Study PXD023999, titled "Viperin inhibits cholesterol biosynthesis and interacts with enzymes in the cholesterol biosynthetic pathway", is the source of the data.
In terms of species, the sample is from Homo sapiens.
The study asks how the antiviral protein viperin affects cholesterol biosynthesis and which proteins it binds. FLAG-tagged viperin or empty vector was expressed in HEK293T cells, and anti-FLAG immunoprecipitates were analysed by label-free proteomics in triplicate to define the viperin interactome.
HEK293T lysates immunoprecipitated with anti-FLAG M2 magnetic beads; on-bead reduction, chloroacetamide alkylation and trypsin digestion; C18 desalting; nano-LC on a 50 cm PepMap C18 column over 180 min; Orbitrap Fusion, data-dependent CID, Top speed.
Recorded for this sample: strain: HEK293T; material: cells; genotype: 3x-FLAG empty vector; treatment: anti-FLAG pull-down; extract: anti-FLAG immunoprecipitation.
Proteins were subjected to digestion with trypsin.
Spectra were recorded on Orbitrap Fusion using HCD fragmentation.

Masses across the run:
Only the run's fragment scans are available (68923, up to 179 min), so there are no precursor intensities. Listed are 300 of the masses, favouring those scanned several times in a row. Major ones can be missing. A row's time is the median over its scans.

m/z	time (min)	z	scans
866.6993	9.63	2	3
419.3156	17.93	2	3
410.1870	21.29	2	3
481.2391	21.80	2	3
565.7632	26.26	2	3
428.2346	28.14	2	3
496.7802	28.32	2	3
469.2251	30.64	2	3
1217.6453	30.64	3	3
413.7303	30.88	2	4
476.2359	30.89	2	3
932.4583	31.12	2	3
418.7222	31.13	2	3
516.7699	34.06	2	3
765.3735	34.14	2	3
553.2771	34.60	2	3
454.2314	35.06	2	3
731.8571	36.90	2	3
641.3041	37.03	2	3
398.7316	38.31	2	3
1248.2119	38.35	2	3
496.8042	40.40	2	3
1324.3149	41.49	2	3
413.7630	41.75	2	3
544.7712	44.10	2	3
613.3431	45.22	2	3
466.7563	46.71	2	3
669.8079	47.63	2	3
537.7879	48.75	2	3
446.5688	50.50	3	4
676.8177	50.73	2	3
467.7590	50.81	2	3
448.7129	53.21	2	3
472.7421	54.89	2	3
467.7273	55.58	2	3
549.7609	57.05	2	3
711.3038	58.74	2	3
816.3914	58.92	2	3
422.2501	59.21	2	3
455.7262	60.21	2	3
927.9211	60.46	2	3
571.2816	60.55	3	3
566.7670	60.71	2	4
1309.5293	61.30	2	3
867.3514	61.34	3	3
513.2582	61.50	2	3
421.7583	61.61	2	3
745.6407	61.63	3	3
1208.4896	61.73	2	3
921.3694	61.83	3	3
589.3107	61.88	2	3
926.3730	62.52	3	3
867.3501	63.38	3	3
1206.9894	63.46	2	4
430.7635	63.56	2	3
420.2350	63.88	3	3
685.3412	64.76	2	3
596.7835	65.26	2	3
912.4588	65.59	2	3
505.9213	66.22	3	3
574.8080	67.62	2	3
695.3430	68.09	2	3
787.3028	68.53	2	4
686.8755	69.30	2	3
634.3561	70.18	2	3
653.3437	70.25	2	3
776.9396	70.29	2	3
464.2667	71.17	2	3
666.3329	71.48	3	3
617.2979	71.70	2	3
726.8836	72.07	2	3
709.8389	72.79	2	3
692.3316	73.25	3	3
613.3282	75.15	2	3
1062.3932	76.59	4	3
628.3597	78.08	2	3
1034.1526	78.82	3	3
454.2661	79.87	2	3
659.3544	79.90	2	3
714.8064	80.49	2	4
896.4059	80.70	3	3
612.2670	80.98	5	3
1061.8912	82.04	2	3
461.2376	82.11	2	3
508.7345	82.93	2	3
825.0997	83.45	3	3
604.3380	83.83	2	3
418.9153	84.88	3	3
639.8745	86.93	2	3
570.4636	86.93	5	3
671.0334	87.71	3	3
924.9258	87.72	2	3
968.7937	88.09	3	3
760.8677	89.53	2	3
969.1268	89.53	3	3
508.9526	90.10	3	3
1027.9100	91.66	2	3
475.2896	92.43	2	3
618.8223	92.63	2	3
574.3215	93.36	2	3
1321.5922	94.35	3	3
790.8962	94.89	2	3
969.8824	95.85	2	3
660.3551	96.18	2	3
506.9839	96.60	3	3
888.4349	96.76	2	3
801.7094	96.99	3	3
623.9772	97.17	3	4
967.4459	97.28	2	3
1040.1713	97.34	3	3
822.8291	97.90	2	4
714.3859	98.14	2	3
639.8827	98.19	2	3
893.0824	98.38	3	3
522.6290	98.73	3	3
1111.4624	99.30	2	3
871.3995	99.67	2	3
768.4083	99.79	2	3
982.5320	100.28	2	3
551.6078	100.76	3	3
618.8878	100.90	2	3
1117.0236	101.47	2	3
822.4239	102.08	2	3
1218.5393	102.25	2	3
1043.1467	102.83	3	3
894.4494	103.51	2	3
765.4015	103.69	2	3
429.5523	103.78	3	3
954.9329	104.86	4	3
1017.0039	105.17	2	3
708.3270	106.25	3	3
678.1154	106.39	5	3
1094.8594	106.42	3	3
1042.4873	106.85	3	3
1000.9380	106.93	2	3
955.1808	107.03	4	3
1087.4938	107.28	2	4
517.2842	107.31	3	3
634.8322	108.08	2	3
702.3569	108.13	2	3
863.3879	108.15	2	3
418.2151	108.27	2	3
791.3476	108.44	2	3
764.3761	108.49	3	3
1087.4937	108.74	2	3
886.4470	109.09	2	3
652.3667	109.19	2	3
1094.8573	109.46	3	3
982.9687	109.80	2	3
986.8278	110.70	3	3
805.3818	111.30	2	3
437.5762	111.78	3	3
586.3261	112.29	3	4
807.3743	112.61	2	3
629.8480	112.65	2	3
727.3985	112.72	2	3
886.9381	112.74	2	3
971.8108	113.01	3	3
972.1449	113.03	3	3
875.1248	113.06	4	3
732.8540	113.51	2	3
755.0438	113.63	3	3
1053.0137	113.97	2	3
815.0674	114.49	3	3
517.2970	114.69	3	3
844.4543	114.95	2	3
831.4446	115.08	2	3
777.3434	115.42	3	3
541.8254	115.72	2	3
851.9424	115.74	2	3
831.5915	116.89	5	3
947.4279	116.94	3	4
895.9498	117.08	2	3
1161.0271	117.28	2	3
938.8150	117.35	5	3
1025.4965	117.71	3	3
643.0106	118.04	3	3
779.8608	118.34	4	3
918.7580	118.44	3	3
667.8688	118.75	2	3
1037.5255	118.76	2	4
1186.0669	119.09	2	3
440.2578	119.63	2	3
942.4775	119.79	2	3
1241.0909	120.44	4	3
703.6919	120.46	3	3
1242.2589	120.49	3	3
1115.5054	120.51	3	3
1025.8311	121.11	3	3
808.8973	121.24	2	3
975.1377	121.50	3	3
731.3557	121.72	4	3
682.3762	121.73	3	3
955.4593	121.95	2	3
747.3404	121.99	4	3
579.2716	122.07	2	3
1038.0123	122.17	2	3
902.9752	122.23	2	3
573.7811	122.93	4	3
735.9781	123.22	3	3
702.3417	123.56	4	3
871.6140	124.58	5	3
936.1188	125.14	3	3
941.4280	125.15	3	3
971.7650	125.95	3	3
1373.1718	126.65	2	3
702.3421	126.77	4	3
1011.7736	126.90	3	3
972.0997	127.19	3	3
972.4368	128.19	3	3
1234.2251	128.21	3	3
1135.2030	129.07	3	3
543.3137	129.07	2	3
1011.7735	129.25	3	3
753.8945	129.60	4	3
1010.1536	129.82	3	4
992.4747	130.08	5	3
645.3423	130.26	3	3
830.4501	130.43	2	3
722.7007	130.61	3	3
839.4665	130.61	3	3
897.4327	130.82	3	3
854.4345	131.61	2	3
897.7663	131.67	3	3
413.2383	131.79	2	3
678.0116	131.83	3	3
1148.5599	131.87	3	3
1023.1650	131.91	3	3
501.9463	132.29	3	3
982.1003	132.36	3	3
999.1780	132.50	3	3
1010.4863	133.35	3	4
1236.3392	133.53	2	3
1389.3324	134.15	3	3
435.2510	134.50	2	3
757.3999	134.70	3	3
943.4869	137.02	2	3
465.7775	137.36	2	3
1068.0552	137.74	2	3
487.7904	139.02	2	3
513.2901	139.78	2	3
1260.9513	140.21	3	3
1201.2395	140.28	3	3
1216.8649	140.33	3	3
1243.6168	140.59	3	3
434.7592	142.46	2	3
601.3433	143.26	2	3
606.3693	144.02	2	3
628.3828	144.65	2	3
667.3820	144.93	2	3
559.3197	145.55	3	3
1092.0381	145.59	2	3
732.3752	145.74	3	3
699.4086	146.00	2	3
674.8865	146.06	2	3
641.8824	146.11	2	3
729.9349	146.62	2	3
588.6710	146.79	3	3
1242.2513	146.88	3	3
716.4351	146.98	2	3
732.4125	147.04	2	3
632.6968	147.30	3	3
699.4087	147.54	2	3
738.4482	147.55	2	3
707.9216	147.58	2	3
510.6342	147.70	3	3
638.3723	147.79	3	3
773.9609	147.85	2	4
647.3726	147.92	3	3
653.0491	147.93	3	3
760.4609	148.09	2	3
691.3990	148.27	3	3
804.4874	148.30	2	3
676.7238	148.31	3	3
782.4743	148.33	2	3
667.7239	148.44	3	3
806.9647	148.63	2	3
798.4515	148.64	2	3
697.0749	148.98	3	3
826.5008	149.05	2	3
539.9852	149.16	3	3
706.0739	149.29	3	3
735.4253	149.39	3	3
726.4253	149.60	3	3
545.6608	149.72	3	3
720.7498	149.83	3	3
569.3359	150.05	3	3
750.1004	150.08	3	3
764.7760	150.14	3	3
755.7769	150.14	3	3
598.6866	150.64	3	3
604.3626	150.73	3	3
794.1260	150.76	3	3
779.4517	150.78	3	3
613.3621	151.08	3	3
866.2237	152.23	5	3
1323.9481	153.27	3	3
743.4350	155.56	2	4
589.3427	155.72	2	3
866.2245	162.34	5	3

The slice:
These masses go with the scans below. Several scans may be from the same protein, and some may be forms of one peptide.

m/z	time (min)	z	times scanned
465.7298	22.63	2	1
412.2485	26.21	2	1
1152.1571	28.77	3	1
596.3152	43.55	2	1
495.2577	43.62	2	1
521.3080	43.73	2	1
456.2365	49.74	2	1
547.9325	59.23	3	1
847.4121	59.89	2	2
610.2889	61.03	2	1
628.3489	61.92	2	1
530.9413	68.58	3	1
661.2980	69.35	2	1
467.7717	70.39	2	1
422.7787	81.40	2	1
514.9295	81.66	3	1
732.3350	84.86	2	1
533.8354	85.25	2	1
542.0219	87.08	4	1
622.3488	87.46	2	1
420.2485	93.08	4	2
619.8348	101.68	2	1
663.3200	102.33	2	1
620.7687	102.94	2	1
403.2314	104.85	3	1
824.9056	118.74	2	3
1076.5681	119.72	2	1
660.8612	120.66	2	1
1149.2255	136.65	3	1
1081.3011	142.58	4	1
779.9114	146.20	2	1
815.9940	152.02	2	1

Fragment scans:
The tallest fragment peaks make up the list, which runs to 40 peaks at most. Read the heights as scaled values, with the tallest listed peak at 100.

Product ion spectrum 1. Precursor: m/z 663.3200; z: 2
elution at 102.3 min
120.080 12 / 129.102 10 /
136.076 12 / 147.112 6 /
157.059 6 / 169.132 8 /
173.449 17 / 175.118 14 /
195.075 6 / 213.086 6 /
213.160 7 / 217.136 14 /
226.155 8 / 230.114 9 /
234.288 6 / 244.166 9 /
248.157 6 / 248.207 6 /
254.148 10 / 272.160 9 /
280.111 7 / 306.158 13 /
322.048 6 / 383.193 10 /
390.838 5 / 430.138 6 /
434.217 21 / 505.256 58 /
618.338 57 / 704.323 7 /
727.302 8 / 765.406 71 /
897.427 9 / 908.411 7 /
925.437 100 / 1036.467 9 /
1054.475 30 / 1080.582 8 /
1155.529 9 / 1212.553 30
Proposed peptides:
* LGTEC[Carbamidomethyl]FLAQMR, very high, 99%
Ion assignments: immonium F at 120.080, y1 at 175.118, a3 at 244.166, b3-H2O at 254.148, b3 at 272.160, y2 at 306.158, b4-H2O at 383.193, y3 at 434.217, y4 at 505.256, y5 at 618.338, y6 at 765.406, y7-NH3 at 908.411, y7 at 925.437, y8-H2O at 1036.467, y8 at 1054.475, y9 at 1155.529, y10 at 1212.553

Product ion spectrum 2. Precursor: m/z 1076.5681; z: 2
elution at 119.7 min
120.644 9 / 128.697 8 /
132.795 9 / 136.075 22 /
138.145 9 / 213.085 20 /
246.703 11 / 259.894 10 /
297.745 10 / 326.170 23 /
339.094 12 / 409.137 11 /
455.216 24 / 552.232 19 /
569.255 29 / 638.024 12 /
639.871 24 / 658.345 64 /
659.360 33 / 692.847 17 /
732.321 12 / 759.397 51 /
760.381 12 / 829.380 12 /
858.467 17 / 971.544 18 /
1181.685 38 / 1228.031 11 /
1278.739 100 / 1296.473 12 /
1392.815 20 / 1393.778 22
Proposed peptides:
* AAYPDLENPPLLVTPSQQAK, high, 90%
Ion assignments: immonium Y at 136.075, internal-PD at 213.085, internal-PDL at 326.170, internal-PDLE at 455.216, internal-PDLEN at 569.255, y12++ at 639.871, y6 at 658.345, y7 at 759.397, y8 at 858.467, y9 at 971.544, y11 at 1181.685, y12 at 1278.739

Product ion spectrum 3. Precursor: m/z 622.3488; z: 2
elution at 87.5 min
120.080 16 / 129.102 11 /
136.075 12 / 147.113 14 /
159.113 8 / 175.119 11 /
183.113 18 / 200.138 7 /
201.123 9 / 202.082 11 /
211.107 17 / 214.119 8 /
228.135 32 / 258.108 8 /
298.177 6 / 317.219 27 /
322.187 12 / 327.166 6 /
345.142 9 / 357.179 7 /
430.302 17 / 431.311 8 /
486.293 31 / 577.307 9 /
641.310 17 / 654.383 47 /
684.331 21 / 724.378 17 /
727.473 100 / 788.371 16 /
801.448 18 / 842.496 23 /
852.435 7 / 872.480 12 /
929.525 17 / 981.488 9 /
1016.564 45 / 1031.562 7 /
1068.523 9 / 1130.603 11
Proposed peptides:
* LNSSDPSLIGLK, very high, 99%
Ion assignments: y1-H2O at 129.102, y1 at 147.113, internal-SL-H2O at 183.113, a2 at 200.138, internal-SL at 201.123, internal-NS at 202.082, b2-NH3 at 211.107, b2 at 228.135, internal-PSL at 298.177, y3 at 317.219, y4 at 430.302, y7 at 727.473, y8 at 842.496, y9 at 929.525, y10 at 1016.564, y11 at 1130.603

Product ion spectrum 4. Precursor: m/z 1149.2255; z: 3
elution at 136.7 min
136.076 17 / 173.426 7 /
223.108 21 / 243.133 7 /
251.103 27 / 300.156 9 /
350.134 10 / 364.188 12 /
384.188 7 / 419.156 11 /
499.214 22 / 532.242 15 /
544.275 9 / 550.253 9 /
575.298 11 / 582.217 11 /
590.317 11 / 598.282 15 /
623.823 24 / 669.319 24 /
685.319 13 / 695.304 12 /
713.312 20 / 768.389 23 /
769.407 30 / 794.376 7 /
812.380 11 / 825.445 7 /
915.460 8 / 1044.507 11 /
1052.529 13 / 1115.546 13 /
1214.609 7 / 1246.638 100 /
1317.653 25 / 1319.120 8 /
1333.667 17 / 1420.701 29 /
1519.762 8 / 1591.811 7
Proposed peptides:
* SYIEGYVPSQADVAVFEAVSSPPPADLC[Carbamidomethyl]HALR, high, 90%
Ion assignments: immonium Y at 136.076, a2 at 223.108, internal-IE at 243.133, b2 at 251.103, internal-IEG at 300.156, internal-EGY at 350.134, b3 at 364.188, internal-PSQA at 384.188, internal-PSQAD at 499.214, b5-H2O at 532.242, b5 at 550.253, y10++ at 575.298, internal-PSQADV at 598.282, y11++ at 623.823, a6 at 685.319, b6-H2O at 695.304, b6 at 713.312, y6 at 769.407, b7-H2O at 794.376, b7 at 812.380, y9 at 1052.529, y11 at 1246.638, y25++ at 1317.653, y12 at 1333.667, y13 at 1420.701, y14 at 1519.762

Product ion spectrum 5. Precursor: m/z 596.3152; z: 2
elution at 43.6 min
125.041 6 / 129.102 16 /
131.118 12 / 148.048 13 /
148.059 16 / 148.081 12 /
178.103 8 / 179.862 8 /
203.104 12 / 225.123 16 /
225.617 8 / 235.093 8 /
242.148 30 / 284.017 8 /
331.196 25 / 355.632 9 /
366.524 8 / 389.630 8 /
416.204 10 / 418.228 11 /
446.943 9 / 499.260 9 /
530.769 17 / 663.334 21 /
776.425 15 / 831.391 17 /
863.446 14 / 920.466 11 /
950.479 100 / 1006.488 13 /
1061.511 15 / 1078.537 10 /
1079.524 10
Proposed peptides:
* IQSSLSSASPSK, very high, 99%
Ion assignments: y1-H2O at 129.102, b2-NH3 at 225.123, b2 at 242.148, y3 at 331.196, y4 at 418.228, y11-H2O++ at 530.769, y7 at 663.334, y8 at 776.425, y9 at 863.446, y10 at 950.479, y11-NH3 at 1061.511, y11 at 1078.537

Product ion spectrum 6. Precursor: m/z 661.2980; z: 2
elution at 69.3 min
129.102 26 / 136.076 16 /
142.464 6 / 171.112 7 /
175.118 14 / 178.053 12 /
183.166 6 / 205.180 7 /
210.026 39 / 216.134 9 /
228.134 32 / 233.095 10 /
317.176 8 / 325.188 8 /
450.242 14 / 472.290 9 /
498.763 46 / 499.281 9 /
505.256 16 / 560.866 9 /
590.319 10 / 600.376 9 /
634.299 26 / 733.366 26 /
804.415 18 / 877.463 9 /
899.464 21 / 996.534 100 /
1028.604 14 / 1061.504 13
Proposed peptides:
* EMEQAVELC[Carbamidomethyl]GR, very high, 99%
Ion assignments: y1 at 175.118, a2 at 233.095, y4 at 505.256, y5 at 634.299, y6 at 733.366, y9 at 1061.504

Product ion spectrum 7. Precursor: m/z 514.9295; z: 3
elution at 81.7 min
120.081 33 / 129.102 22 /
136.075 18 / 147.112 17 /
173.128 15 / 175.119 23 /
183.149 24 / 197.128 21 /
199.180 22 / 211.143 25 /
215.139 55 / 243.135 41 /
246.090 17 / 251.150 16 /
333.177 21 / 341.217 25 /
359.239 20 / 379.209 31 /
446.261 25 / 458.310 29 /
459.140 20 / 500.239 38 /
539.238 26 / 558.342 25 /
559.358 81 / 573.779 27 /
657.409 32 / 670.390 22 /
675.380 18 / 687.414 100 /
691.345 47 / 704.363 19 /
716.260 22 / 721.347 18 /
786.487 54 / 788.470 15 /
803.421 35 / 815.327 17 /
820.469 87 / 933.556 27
Proposed peptides:
* IHQC[Carbamidomethyl]ISINMLADK, very high, 99%
Ion assignments: y1-H2O at 129.102, y1 at 147.112, b2 at 251.150, y3 at 333.177, b3 at 379.209, y4 at 446.261, b4 at 539.238, y6 at 691.345, b6-H2O at 721.347
Apparently also in the isolation window: ELVQTVLAR (2+), giving y1 at 175.119, b2 at 243.135, y3 at 359.239, y4 at 458.310, y5 at 559.358, y6 at 687.414, y7 at 786.487

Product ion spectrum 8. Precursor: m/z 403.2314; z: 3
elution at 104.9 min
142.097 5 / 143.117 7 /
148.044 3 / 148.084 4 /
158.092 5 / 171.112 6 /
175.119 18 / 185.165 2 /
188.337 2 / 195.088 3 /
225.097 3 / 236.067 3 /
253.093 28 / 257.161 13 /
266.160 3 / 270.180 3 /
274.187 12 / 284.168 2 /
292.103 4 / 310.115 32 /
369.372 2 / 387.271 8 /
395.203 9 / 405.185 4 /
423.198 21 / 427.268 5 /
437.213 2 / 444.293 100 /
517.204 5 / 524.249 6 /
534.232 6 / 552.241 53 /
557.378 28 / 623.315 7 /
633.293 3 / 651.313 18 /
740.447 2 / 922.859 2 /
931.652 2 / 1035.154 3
Proposed peptides:
* DHGLEVLGLVR, very high, 99%
Ion assignments: internal-GL-CO at 143.117, y1-NH3 at 158.092, internal-GL at 171.112, y1 at 175.119, internal-HG at 195.088, a2 at 225.097, b2 at 253.093, y2-NH3 at 257.161, internal-VLG at 270.180, y2 at 274.187, b3-H2O at 292.103, b3 at 310.115, y3 at 387.271, a4 at 395.203, b4-H2O at 405.185, b4 at 423.198, y4-NH3 at 427.268, internal-HGLE at 437.213, y4 at 444.293, a5 at 524.249, b5-H2O at 534.232, b5 at 552.241, y5 at 557.378, a6 at 623.315, b6-H2O at 633.293, b6 at 651.313

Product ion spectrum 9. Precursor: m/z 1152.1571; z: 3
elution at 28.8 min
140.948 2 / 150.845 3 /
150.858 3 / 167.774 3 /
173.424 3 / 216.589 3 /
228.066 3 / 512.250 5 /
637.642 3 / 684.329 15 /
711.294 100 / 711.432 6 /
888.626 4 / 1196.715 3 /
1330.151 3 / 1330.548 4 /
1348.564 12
Proposed peptides: not identified

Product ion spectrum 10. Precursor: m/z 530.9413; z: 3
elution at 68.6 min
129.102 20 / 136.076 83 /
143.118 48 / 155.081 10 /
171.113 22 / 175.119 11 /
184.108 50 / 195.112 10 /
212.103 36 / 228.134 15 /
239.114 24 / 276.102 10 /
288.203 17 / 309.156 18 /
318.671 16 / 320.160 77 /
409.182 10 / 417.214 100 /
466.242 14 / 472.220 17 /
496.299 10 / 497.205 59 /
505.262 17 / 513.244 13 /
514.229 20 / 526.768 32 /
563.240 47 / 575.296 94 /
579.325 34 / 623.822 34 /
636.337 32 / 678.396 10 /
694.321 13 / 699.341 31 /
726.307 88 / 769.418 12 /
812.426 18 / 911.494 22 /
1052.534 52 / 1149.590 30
Relative to scan 4, this peptide measures about 1854.85 Da lighter. Shared peaks include scan 4's y6, y9, y10++ and y11++.
Proposed peptides:
* AVSSPPPADLC[Carbamidomethyl]HALR, very high, 99%
Ion assignments: a2 at 143.118, b2 at 171.113, y1 at 175.119, y2 at 288.203, y5-NH3++ at 320.160, y4 at 496.299, y9++ at 526.768, y10++ at 575.296, y11++ at 623.822, b7 at 636.337, y6 at 769.418, y9 at 1052.534, y10 at 1149.590

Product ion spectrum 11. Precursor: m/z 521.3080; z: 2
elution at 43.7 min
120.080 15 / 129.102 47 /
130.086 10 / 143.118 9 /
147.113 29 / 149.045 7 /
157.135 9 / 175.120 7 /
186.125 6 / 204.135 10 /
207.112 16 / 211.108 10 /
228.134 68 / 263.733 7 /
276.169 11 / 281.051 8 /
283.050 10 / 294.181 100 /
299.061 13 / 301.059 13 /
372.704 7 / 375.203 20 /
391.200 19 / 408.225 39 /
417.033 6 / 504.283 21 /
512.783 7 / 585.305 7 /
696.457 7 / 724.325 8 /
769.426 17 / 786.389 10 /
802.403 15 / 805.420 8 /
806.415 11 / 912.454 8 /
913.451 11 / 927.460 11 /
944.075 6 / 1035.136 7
Proposed peptides: no peptide assigned

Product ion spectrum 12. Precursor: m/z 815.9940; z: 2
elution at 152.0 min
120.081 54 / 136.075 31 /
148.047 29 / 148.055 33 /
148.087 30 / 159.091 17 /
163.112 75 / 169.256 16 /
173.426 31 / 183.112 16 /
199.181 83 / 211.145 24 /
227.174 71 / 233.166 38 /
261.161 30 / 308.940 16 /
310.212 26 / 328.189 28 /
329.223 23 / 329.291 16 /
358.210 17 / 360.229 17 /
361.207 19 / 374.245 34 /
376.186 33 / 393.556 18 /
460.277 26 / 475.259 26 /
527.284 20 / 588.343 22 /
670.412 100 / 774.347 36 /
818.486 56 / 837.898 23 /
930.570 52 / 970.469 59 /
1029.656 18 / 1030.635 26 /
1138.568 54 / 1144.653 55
Proposed peptides:
* ILFLDVLFPLVVDK, very high, 99%
Ion assignments: immonium F at 120.081, a2 at 199.181, b2 at 227.174, internal-PLV at 310.212, internal-LDV at 328.189, internal-LFP at 358.210, internal-VLF at 360.229, y3 at 361.207, b3 at 374.245, internal-FLD at 376.186, y4 at 460.277, y6 at 670.412, y8 at 930.570, y10 at 1144.653

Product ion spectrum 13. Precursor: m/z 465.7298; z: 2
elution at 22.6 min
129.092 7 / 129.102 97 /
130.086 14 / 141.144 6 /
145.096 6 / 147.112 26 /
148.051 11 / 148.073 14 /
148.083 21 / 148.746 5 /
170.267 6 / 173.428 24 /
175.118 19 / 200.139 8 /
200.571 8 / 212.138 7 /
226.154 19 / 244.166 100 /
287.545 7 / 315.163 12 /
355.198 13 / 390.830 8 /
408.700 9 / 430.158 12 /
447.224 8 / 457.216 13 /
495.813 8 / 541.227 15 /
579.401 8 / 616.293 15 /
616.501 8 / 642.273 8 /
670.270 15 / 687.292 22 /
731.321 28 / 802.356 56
Proposed peptides:
* KADNEEPK, very high, 99%
Ion assignments: y1-H2O at 129.102, y1-NH3 at 130.086, y1 at 147.112, b2 at 200.139, y2-H2O at 226.154, y2 at 244.166, b3 at 315.163, y3-H2O at 355.198, internal-ADNE at 430.158, prec-NH3++ at 457.216, b5-NH3 at 541.227, y5 at 616.293, b6-NH3 at 670.270, b6 at 687.292, y6 at 731.321, y7 at 802.356

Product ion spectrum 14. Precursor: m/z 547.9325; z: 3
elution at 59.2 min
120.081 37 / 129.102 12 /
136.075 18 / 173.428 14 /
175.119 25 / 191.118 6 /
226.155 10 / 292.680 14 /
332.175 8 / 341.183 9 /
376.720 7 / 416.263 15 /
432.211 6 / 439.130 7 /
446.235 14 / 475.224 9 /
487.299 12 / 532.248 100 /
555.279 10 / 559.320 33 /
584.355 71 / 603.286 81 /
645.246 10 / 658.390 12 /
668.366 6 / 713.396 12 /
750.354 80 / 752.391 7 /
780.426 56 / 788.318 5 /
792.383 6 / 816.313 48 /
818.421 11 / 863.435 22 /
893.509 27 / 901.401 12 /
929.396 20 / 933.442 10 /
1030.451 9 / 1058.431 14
Proposed peptides:
* DREEDGGGLEPAAVAR, high, 90%
Ion assignments: y1 at 175.119, y6++ at 292.680, y4 at 416.263, y5 at 487.299, y6 at 584.355, b5 at 645.246, y7 at 713.396, a8 at 788.318, b8 at 816.313, a9 at 901.401, b9 at 929.396, a10 at 1030.451, b10 at 1058.431

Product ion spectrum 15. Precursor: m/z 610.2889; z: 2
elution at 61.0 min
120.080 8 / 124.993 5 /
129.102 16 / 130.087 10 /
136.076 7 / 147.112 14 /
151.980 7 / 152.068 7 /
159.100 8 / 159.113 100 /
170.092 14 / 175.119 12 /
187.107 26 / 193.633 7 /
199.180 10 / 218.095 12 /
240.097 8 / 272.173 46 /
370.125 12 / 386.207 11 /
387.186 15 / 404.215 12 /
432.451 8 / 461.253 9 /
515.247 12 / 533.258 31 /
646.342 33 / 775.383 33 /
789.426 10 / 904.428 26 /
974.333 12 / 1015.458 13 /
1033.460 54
Proposed peptides:
* SVEEEIEQEK, very high, 99%
Ion assignments: y1-H2O at 129.102, y1-NH3 at 130.087, y1 at 147.112, a2 at 159.113, b2 at 187.107, y3-H2O at 386.207, y3-NH3 at 387.186, y3 at 404.215, y4-H2O at 515.247, y4 at 533.258, y5 at 646.342, y6 at 775.383, y7 at 904.428, y8-H2O at 1015.458, y8 at 1033.460

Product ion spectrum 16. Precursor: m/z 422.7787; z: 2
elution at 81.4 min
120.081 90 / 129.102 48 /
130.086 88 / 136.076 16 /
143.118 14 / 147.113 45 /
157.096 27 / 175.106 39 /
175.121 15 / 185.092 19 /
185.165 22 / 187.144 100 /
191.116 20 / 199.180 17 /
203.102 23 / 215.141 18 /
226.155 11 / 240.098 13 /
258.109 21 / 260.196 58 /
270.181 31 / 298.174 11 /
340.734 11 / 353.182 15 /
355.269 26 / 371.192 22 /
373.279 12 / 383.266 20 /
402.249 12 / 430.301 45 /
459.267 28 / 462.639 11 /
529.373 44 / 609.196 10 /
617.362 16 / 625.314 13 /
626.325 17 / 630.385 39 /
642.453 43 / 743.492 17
Proposed peptides:
* TTLVGIIK, very high, 99%
Ion assignments: y1-H2O at 129.102, y1-NH3 at 130.086, y1 at 147.113, a2 at 175.106, b2-H2O at 185.092, b2 at 203.102, y2 at 260.196, internal-LVG at 270.181, b3-H2O at 298.174, y3-H2O at 355.269, y3 at 373.279, internal-LVGI at 383.266, y4 at 430.301, y5 at 529.373, y6 at 642.453

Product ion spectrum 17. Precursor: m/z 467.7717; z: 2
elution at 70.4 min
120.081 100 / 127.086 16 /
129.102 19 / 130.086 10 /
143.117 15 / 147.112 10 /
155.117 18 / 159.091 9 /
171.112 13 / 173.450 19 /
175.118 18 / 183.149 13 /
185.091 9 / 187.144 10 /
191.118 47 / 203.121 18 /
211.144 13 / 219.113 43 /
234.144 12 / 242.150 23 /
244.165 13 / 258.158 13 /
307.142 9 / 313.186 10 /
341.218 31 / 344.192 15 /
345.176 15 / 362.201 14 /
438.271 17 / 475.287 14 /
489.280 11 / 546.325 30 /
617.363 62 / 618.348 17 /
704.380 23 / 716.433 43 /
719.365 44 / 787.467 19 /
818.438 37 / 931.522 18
Proposed peptides:
* FAVAALQSK, very high, 99%
Ion assignments: immonium F at 120.081, y1-H2O at 129.102, y1-NH3 at 130.086, internal-AV-CO at 143.117, y1 at 147.112, internal-AV at 171.112, a2 at 191.118, b2 at 219.113, y2 at 234.144, internal-LQ at 242.150, internal-ALQ at 313.186, y3-H2O at 344.192, y3-NH3 at 345.176, y3 at 362.201, y4 at 475.287, y5 at 546.325, y6 at 617.363, y7 at 716.433, y8 at 787.467
Apparently also in the isolation window: VWSPLVTEEGKR (3+), giving y1 at 175.118, y4 at 489.280, y6 at 719.365, y7 at 818.438, y8 at 931.522

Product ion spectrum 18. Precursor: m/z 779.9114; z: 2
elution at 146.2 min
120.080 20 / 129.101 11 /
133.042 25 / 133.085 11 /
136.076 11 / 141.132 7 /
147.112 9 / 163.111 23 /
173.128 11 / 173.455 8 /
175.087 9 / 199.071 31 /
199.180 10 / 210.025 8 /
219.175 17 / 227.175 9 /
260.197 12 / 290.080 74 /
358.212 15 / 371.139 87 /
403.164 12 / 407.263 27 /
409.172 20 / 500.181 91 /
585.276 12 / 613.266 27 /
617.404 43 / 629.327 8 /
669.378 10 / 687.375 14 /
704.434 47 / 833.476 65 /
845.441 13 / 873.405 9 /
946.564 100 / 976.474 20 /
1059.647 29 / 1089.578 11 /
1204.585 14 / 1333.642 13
Proposed peptides:
* [Gln->pyro-Glu]-QVC[Carbamidomethyl]EIIESPLFLK, very high, 99%
Ion assignments: immonium F at 120.080, y1-H2O at 129.101, immonium C(cam) at 133.042, y1 at 147.112, internal-II-CO at 199.180, internal-II at 227.175, y2 at 260.197, internal-C[Carbamidomethyl]E at 290.080, internal-PLF at 358.212, b3 at 371.139, internal-C[Carbamidomethyl]EI at 403.164, y3 at 407.263, b4 at 500.181, b5 at 613.266, y5 at 617.404, y6 at 704.434, y7 at 833.476, y8 at 946.564, y9 at 1059.647

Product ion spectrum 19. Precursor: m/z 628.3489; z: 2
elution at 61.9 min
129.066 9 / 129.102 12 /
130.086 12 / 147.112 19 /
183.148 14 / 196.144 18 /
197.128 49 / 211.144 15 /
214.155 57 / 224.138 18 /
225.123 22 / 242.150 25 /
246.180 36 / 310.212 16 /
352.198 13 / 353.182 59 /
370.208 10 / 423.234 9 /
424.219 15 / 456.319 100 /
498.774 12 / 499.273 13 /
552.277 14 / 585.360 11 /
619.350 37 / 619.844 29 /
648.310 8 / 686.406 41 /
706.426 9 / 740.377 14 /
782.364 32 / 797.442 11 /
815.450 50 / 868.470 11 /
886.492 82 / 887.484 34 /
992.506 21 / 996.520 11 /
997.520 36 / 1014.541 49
Proposed peptides:
* QLQAETEPIVK, very high, 99%
Ion assignments: y1-H2O at 129.102, y1-NH3 at 130.086, y1 at 147.112, internal-PI-CO at 183.148, internal-PI at 211.144, a2 at 214.155, b2-H2O at 224.138, b2-NH3 at 225.123, b2 at 242.150, y2 at 246.180, internal-PIV at 310.212, b3-H2O at 352.198, b3-NH3 at 353.182, b3 at 370.208, b4-H2O at 423.234, b4-NH3 at 424.219, y4 at 456.319, y9-H2O++ at 498.774, y9-H2O++ M+1 at 499.273, b5-H2O at 552.277, y5 at 585.360, prec-H2O++ at 619.350, prec-NH3++ at 619.844, y6 at 686.406, b7-H2O at 782.364, y7-H2O at 797.442, y7 at 815.450, y8-H2O at 868.470, y8 at 886.492, b9-H2O at 992.506, y9-H2O at 996.520, y9-NH3 at 997.520, y9 at 1014.541

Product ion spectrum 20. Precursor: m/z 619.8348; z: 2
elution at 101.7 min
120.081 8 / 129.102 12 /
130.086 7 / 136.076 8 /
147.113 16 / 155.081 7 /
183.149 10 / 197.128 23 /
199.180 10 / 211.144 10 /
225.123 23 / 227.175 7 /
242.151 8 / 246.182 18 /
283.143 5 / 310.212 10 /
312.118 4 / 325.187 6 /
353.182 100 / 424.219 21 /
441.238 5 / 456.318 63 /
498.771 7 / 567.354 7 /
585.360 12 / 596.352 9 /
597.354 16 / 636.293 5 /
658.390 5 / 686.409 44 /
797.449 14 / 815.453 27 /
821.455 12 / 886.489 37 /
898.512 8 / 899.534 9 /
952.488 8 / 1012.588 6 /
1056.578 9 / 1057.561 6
Relative to scan 19, the neutral mass is about 17.03 Da lighter. Shared peaks include scan 19's y1, y2, y4, y5, y6, y7 and y8. Moved by the same mass: that scan's b2 to 225.123, b3 to 353.182.
Proposed peptides:
* [Gln->pyro-Glu]-QLQAETEPIVK, very high, 99%
Ion assignments: y1-H2O at 129.102, y1-NH3 at 130.086, y1 at 147.113, internal-PI-CO at 183.149, a2 at 197.128, internal-PI at 211.144, b2 at 225.123, internal-LQ at 242.151, y2 at 246.182, internal-PIV at 310.212, a3 at 325.187, b3 at 353.182, b4 at 424.219, internal-TEPI at 441.238, y4 at 456.318, y9-H2O++ at 498.771, y5-H2O at 567.354, y5 at 585.360, b6-H2O at 636.293, y6 at 686.409, y7 at 815.453, y8 at 886.489

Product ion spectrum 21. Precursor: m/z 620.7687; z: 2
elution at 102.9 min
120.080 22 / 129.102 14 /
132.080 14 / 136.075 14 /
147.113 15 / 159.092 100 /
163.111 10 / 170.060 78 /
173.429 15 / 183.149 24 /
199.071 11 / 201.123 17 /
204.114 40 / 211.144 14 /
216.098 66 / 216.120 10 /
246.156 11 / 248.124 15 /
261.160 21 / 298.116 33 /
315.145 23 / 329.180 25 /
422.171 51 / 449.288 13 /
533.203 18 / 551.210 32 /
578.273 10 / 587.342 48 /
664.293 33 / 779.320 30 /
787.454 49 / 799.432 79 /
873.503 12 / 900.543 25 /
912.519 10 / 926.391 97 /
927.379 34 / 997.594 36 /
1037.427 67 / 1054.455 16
Proposed peptides:
* WQFDIEC[Carbamidomethyl]DK, very high, 99%
Ion assignments: immonium F at 120.080, y1-H2O at 129.102, y1 at 147.113, immonium W at 159.092, b2-NH3 at 298.116, b2 at 315.145, y3 at 422.171, y4-H2O at 533.203, y4 at 551.210, y5 at 664.293, y6 at 779.320, y7 at 926.391, y8-NH3 at 1037.427, y8 at 1054.455
Apparently also in the isolation window: NEPLSLPELTK (2+), giving y5 at 587.342, y7 at 787.454, y8 at 900.543, y9 at 997.594

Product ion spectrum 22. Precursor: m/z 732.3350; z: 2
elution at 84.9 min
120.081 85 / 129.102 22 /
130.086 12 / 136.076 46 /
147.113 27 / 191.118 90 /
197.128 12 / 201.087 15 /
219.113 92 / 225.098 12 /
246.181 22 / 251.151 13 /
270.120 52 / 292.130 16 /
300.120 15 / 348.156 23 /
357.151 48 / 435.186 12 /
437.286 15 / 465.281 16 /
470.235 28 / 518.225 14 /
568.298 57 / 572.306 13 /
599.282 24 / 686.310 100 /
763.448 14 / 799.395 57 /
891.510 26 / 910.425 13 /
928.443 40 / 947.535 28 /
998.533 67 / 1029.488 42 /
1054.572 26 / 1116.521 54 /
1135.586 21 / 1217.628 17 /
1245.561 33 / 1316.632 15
Proposed peptides:
* FAESTEISELSHN, very high, 99%
Ion assignments: immonium F at 120.081, a2 at 191.118, internal-AE at 201.087, b2 at 219.113, internal-SH at 225.098, y2 at 270.120, b3 at 348.156, y3 at 357.151, b4 at 435.186, y4 at 470.235, b5-H2O at 518.225, y5 at 599.282, y6 at 686.310, y7 at 799.395, y8-H2O at 910.425, y8 at 928.443, y9 at 1029.488, y10 at 1116.521, y11 at 1245.561

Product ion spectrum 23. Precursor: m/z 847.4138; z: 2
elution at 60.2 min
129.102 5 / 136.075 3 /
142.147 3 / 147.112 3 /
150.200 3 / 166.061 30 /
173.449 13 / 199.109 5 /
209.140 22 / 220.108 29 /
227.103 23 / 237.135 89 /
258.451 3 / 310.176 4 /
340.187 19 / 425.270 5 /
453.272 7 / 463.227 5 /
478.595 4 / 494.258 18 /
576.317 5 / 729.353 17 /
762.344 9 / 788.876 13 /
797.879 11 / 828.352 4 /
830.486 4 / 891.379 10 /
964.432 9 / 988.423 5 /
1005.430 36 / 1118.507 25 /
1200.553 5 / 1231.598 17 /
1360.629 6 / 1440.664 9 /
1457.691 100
Proposed peptides:
* VHPEIINEN[Ammonia-loss]GNPSYK, very low, 35%
* VHPEIINENGN[Ammonia-loss]PSYK, very low, 35%
* none of these, very low, 30%
Ion assignments (top candidate): y1-H2O at 129.102, immonium Y at 136.075, y1 at 147.112, internal-PE-CO at 199.109, a2 at 209.140, internal-PE at 227.103, b2 at 237.135, y2 at 310.176, internal-PEI at 340.187, internal-PEII at 453.272, b4 at 463.227, y4 at 494.258, b5 at 576.317, y13++ at 729.353, y7 at 762.344, y14-H2O++ at 788.876, y14++ at 797.879, y8 at 891.379, y9 at 1005.430, y10 at 1118.507, b11 at 1200.553, y11 at 1231.598, y12 at 1360.629, y13-NH3 at 1440.664, y13 at 1457.691

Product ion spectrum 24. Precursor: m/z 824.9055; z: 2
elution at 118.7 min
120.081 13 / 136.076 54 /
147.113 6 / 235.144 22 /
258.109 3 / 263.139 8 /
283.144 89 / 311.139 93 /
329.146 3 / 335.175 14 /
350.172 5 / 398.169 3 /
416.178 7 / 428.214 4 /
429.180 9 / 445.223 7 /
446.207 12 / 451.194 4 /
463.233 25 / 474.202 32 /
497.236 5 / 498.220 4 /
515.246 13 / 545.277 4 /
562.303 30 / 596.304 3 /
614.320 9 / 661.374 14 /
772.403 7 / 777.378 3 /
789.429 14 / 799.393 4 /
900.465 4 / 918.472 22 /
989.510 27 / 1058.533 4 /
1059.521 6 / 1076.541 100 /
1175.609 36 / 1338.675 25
Proposed peptides:
* YFYVSAEQVVQGMK, very high, 99%
Ion assignments: immonium F at 120.081, immonium Y at 136.076, y1 at 147.113, internal-YV-CO at 235.144, internal-EQ at 258.109, internal-YV at 263.139, a2 at 283.144, b2 at 311.139, internal-AEQ at 329.146, y3 at 335.175, internal-YVS at 350.172, internal-SAEQ at 416.178, internal-AEQV at 428.214, y4-H2O at 445.223, a3 at 446.207, y4 at 463.233, b3 at 474.202, internal-FYVS at 497.236, y5-NH3 at 545.277, y5 at 562.303, y6 at 661.374, y7-NH3 at 772.403, y7 at 789.429, y8-H2O at 900.465, y8 at 918.472, y9 at 989.510, y10-H2O at 1058.533, y10-NH3 at 1059.521, y10 at 1076.541, y11 at 1175.609, y12 at 1338.675

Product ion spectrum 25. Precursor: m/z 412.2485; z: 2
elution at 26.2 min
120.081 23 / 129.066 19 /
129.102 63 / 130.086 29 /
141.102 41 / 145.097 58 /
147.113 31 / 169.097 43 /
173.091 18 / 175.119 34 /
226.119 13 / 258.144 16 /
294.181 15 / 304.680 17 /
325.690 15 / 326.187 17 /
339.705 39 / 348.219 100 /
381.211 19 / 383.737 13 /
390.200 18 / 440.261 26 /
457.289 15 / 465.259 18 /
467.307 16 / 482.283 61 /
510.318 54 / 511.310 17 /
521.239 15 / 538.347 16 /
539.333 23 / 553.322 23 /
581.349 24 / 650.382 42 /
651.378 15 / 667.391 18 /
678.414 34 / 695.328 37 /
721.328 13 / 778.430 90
Proposed peptides:
* QALHKAR, low, 55%
* none of these, low, 45%
Ion assignments: y1 at 175.119, y6-NH3++ at 339.705, y6++ at 348.219, y4 at 511.310, y6-NH3 at 678.414

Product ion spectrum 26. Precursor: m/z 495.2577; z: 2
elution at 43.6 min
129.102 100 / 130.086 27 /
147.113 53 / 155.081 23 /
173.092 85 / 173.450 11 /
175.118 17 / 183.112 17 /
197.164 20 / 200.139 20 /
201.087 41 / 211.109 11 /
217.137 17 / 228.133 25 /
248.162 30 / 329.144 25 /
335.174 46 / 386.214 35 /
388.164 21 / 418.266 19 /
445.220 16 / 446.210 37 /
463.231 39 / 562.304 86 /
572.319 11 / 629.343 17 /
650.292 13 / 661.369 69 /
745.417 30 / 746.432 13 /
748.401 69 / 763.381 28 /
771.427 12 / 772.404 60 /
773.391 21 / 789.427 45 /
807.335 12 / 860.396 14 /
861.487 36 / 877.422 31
Against scan 24, the neutral mass is about 659.30 Da lighter. The peaks in common include that scan's y1, y3, y4, y5, y6 and y7.
Proposed peptides:
* AEQVVQGMK, very high, 99%
Ion assignments: y1-H2O at 129.102, y1-NH3 at 130.086, y1 at 147.113, a2 at 173.092, internal-QV-CO at 200.139, b2 at 201.087, internal-QV at 228.133, b3 at 329.144, y3 at 335.174, y4-H2O at 445.220, y4-NH3 at 446.210, y4 at 463.231, y5 at 562.304, y6 at 661.369, y7-NH3 at 772.404, y7 at 789.427

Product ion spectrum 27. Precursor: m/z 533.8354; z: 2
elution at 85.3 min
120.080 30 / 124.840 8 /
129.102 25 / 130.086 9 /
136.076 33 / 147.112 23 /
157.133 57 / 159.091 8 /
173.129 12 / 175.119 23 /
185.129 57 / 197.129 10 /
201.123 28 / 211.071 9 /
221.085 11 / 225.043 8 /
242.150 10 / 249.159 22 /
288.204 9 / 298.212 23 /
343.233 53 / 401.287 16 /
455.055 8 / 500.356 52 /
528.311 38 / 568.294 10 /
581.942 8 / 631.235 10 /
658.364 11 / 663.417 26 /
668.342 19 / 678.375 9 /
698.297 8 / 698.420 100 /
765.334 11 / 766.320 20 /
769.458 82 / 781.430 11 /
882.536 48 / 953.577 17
Proposed peptides:
* LALAGIGQPVK, very high, 99%
Ion assignments: y1-H2O at 129.102, y1-NH3 at 130.086, y1 at 147.112, a2 at 157.133, b2 at 185.129, internal-PV at 197.129, internal-LAG at 242.150, b3 at 298.212, y3 at 343.233, y5 at 528.311, y7 at 698.420, y8 at 769.458, y9 at 882.536, y10 at 953.577

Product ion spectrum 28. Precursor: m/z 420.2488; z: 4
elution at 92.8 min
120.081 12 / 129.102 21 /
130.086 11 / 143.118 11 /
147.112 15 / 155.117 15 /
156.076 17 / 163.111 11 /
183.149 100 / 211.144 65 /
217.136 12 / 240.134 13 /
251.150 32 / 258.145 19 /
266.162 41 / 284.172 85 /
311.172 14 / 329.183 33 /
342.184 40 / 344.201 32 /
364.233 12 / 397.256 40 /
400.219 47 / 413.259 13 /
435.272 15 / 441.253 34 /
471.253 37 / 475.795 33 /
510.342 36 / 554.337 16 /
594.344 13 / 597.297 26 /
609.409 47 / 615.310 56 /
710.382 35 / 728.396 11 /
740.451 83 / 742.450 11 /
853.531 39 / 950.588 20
Proposed peptides:
* KEAAASGLPLMVIIHK, very high, 99%
Ion assignments: y1-H2O at 129.102, y1-NH3 at 130.086, y1 at 147.112, internal-LP-CO at 183.149, internal-LP at 211.144, b2-H2O at 240.134, internal-IH at 251.150, b2 at 258.145, y2-H2O at 266.162, y2 at 284.172, b3-H2O at 311.172, b3 at 329.183, internal-PLM at 342.184, internal-LMV at 344.201, internal-IIH at 364.233, y3 at 397.256, b4 at 400.219, internal-PLMV at 441.253, b5 at 471.253, y8++ at 475.795, y4 at 510.342, internal-PLMVI at 554.337, b7-H2O at 597.297, y5 at 609.409, b7 at 615.310, b8-H2O at 710.382, b8 at 728.396, y6 at 740.451, y7 at 853.531, y8 at 950.588

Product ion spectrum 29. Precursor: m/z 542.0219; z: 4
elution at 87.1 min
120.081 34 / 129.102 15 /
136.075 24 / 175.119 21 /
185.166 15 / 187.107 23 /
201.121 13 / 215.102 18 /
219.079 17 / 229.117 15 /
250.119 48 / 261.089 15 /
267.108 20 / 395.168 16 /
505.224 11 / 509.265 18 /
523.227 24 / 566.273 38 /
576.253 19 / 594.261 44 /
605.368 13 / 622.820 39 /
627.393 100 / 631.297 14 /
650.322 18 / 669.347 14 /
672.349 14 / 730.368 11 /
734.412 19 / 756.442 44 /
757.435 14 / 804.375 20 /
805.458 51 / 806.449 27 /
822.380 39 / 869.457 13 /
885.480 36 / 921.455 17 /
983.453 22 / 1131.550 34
Proposed peptides:
* EHQQALDVLDMEEPINKR, very high, 99%
Ion assignments: y1 at 175.119, internal-DV-CO at 187.107, internal-LD-CO at 201.121, internal-DV at 215.102, internal-LD at 229.117, internal-ME at 261.089, b2 at 267.108, b3 at 395.168, b4 at 523.227, y9++ at 566.273, b5-H2O at 576.253, b5 at 594.261, y10++ at 622.820, y5 at 627.393, y11++ at 672.349, y6 at 756.442, b7-H2O at 804.375, b7 at 822.380, y7 at 885.480, b8 at 921.455, y9 at 1131.550

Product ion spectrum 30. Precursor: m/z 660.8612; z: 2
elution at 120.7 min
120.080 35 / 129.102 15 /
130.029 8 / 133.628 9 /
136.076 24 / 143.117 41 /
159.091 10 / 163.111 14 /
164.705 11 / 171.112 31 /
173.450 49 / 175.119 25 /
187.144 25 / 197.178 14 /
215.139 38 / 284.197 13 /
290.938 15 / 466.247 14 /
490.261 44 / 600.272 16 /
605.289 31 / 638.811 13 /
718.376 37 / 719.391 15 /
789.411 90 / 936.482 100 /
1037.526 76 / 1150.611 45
Proposed peptides:
* AVLTFALDSVER, very high, 99%
Ion assignments: immonium F at 120.080, a2 at 143.117, b2 at 171.112, y1 at 175.119, internal-LT-CO at 187.144, internal-LT at 215.139, b3 at 284.197, y4 at 490.261, y5 at 605.289, y6 at 718.376, y7 at 789.411, y8 at 936.482, y9 at 1037.526, y10 at 1150.611

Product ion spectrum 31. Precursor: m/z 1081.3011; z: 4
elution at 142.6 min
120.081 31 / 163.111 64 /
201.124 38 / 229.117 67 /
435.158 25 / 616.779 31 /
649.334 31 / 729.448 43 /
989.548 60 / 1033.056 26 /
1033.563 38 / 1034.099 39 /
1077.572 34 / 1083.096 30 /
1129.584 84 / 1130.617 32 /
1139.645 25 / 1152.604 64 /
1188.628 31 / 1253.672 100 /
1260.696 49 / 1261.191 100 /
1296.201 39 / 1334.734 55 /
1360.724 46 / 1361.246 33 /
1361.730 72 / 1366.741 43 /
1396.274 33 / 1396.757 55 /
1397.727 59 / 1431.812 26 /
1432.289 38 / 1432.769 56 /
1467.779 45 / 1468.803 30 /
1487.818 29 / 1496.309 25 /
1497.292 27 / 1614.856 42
Proposed peptides:
* VEVEC[Carbamidomethyl]SSLQEAVQAAEAGADLVLLDN[Deamidated]FKPEELHPTATVLK, moderate, 80%
* none of these, very low, 20%
Ion assignments: immonium F at 120.081, a2 at 201.124, b2 at 229.117, y7 at 729.448, y18++ at 1033.563, y19++ at 1083.096, y20-H2O++ at 1130.617, y20++ at 1139.645, y21-NH3++ at 1188.628, y23++ at 1261.191, y12 at 1334.734, y25++ at 1361.246, y26++ at 1396.757, y28++ at 1496.309

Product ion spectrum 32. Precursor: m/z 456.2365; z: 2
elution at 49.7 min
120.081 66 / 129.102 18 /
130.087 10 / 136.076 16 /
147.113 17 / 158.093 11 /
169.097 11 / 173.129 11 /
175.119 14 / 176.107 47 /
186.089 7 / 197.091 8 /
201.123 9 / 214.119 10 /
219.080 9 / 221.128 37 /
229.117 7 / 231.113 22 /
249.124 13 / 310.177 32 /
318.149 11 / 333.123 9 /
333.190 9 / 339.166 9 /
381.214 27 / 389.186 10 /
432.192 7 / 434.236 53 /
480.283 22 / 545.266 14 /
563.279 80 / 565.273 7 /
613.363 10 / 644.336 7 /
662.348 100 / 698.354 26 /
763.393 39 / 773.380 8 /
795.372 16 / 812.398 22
Proposed peptides:
* VNSMVAYK, very high, 99%
Ion assignments: y1-H2O at 129.102, y1-NH3 at 130.087, immonium Y at 136.076, y1 at 147.113, b2-NH3 at 197.091, b2 at 214.119, y2 at 310.177, internal-SMV at 318.149, internal-NSM at 333.123, y3 at 381.214, internal-SMVA at 389.186, b4 at 432.192, y4 at 480.283, y6 at 698.354, y7-NH3 at 795.372, y7 at 812.398
Apparently also in the isolation window: FTVETASR (2+), giving y1 at 175.119, b2 at 249.124, y3 at 333.190, y4 at 434.236, y5 at 563.279, y6 at 662.348, y7 at 763.393

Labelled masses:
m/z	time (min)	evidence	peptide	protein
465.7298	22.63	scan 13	KADNEEPK	NUP153
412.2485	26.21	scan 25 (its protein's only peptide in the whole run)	QALHKAR (uncertain)	FCSK, if the peptide is right (rests on one peptide)
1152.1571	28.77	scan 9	unknown	-
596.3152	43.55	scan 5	IQSSLSSASPSK	OBI1
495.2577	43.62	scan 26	AEQVVQGMK	TXNDC12
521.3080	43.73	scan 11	unknown	-
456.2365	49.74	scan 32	VNSMVAYK	MAD2L1
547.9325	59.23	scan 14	DREEDGGGLEPAAVAR	RRP36
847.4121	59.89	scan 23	VHPEIINEN[Ammonia-loss]GNPSYK (only a guess)	TXNDC12, if the peptide is right
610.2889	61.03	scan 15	SVEEEIEQEK	IFT74
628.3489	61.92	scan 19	QLQAETEPIVK	EIF3E
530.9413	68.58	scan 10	AVSSPPPADLC[Carbamidomethyl]HALR	EEF1B2
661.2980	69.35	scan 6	EMEQAVELC[Carbamidomethyl]GR	IKBKB
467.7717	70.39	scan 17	FAVAALQSK	OBI1
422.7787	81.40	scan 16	TTLVGIIK	WASHC5
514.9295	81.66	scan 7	IHQC[Carbamidomethyl]ISINMLADK	EIF3E
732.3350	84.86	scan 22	FAESTEISELSHN	TXNDC12
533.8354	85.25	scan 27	LALAGIGQPVK	TPX2
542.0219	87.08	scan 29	EHQQALDVLDMEEPINKR	CDC16
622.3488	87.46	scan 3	LNSSDPSLIGLK	DDX20
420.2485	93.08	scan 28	KEAAASGLPLMVIIHK	TXNDC12
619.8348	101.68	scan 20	[Gln->pyro-Glu]-QLQAETEPIVK	EIF3E
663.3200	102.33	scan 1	LGTEC[Carbamidomethyl]FLAQMR	ZW10
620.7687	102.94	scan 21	WQFDIEC[Carbamidomethyl]DK	MAD2L1
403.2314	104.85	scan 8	DHGLEVLGLVR	NUDT16L1 (or a close relative)
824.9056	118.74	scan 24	YFYVSAEQVVQGMK	TXNDC12
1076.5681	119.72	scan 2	AAYPDLENPPLLVTPSQQAK	RARS1
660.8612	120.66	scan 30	AVLTFALDSVER	EXOSC5
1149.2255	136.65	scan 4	SYIEGYVPSQADVAVFEAVSSPPPADLC[Carbamidomethyl]HALR	EEF1B2
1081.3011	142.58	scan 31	VEVEC[Carbamidomethyl]SSLQEAVQAAEAGADLVLLDN[Deamidated]FKPEELHPTATVLK (uncertain)	QPRT, if the peptide is right
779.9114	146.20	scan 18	[Gln->pyro-Glu]-QVC[Carbamidomethyl]EIIESPLFLK	COPS6
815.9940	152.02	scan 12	ILFLDVLFPLVVDK	UGGT1

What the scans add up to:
- Scans 4 and 10: 2 peptides of Elongation factor 1-beta (EEF1B2, P24534). These scans cover residues 23-54 of its 225 residues.
- Scans 5 and 17: 2 peptides of ORC ubiquitin ligase 1 (OBI1, Q5W0B1). These scans cover residues 217-225 and 711-722 of its 726 residues.
- Scans 7, 19 and 20: 2 peptides of Eukaryotic translation initiation factor 3 subunit E (EIF3E, P60228). These scans cover residues 83-93 and 347-359 of its 445 residues.
- Scans 21 and 32: 2 peptides of Mitotic spindle assembly checkpoint protein MAD2A (MAD2L1, Q13257). These scans cover residues 100-108 and 193-200 of its 205 residues.
- Scans 22, 24, 26 and 28: 4 peptides of Thioredoxin domain-containing protein 12 (TXNDC12, O95881). These scans cover residues 48-63, 76-88 and 139-152 of its 172 residues. Scan 23 may belong here too.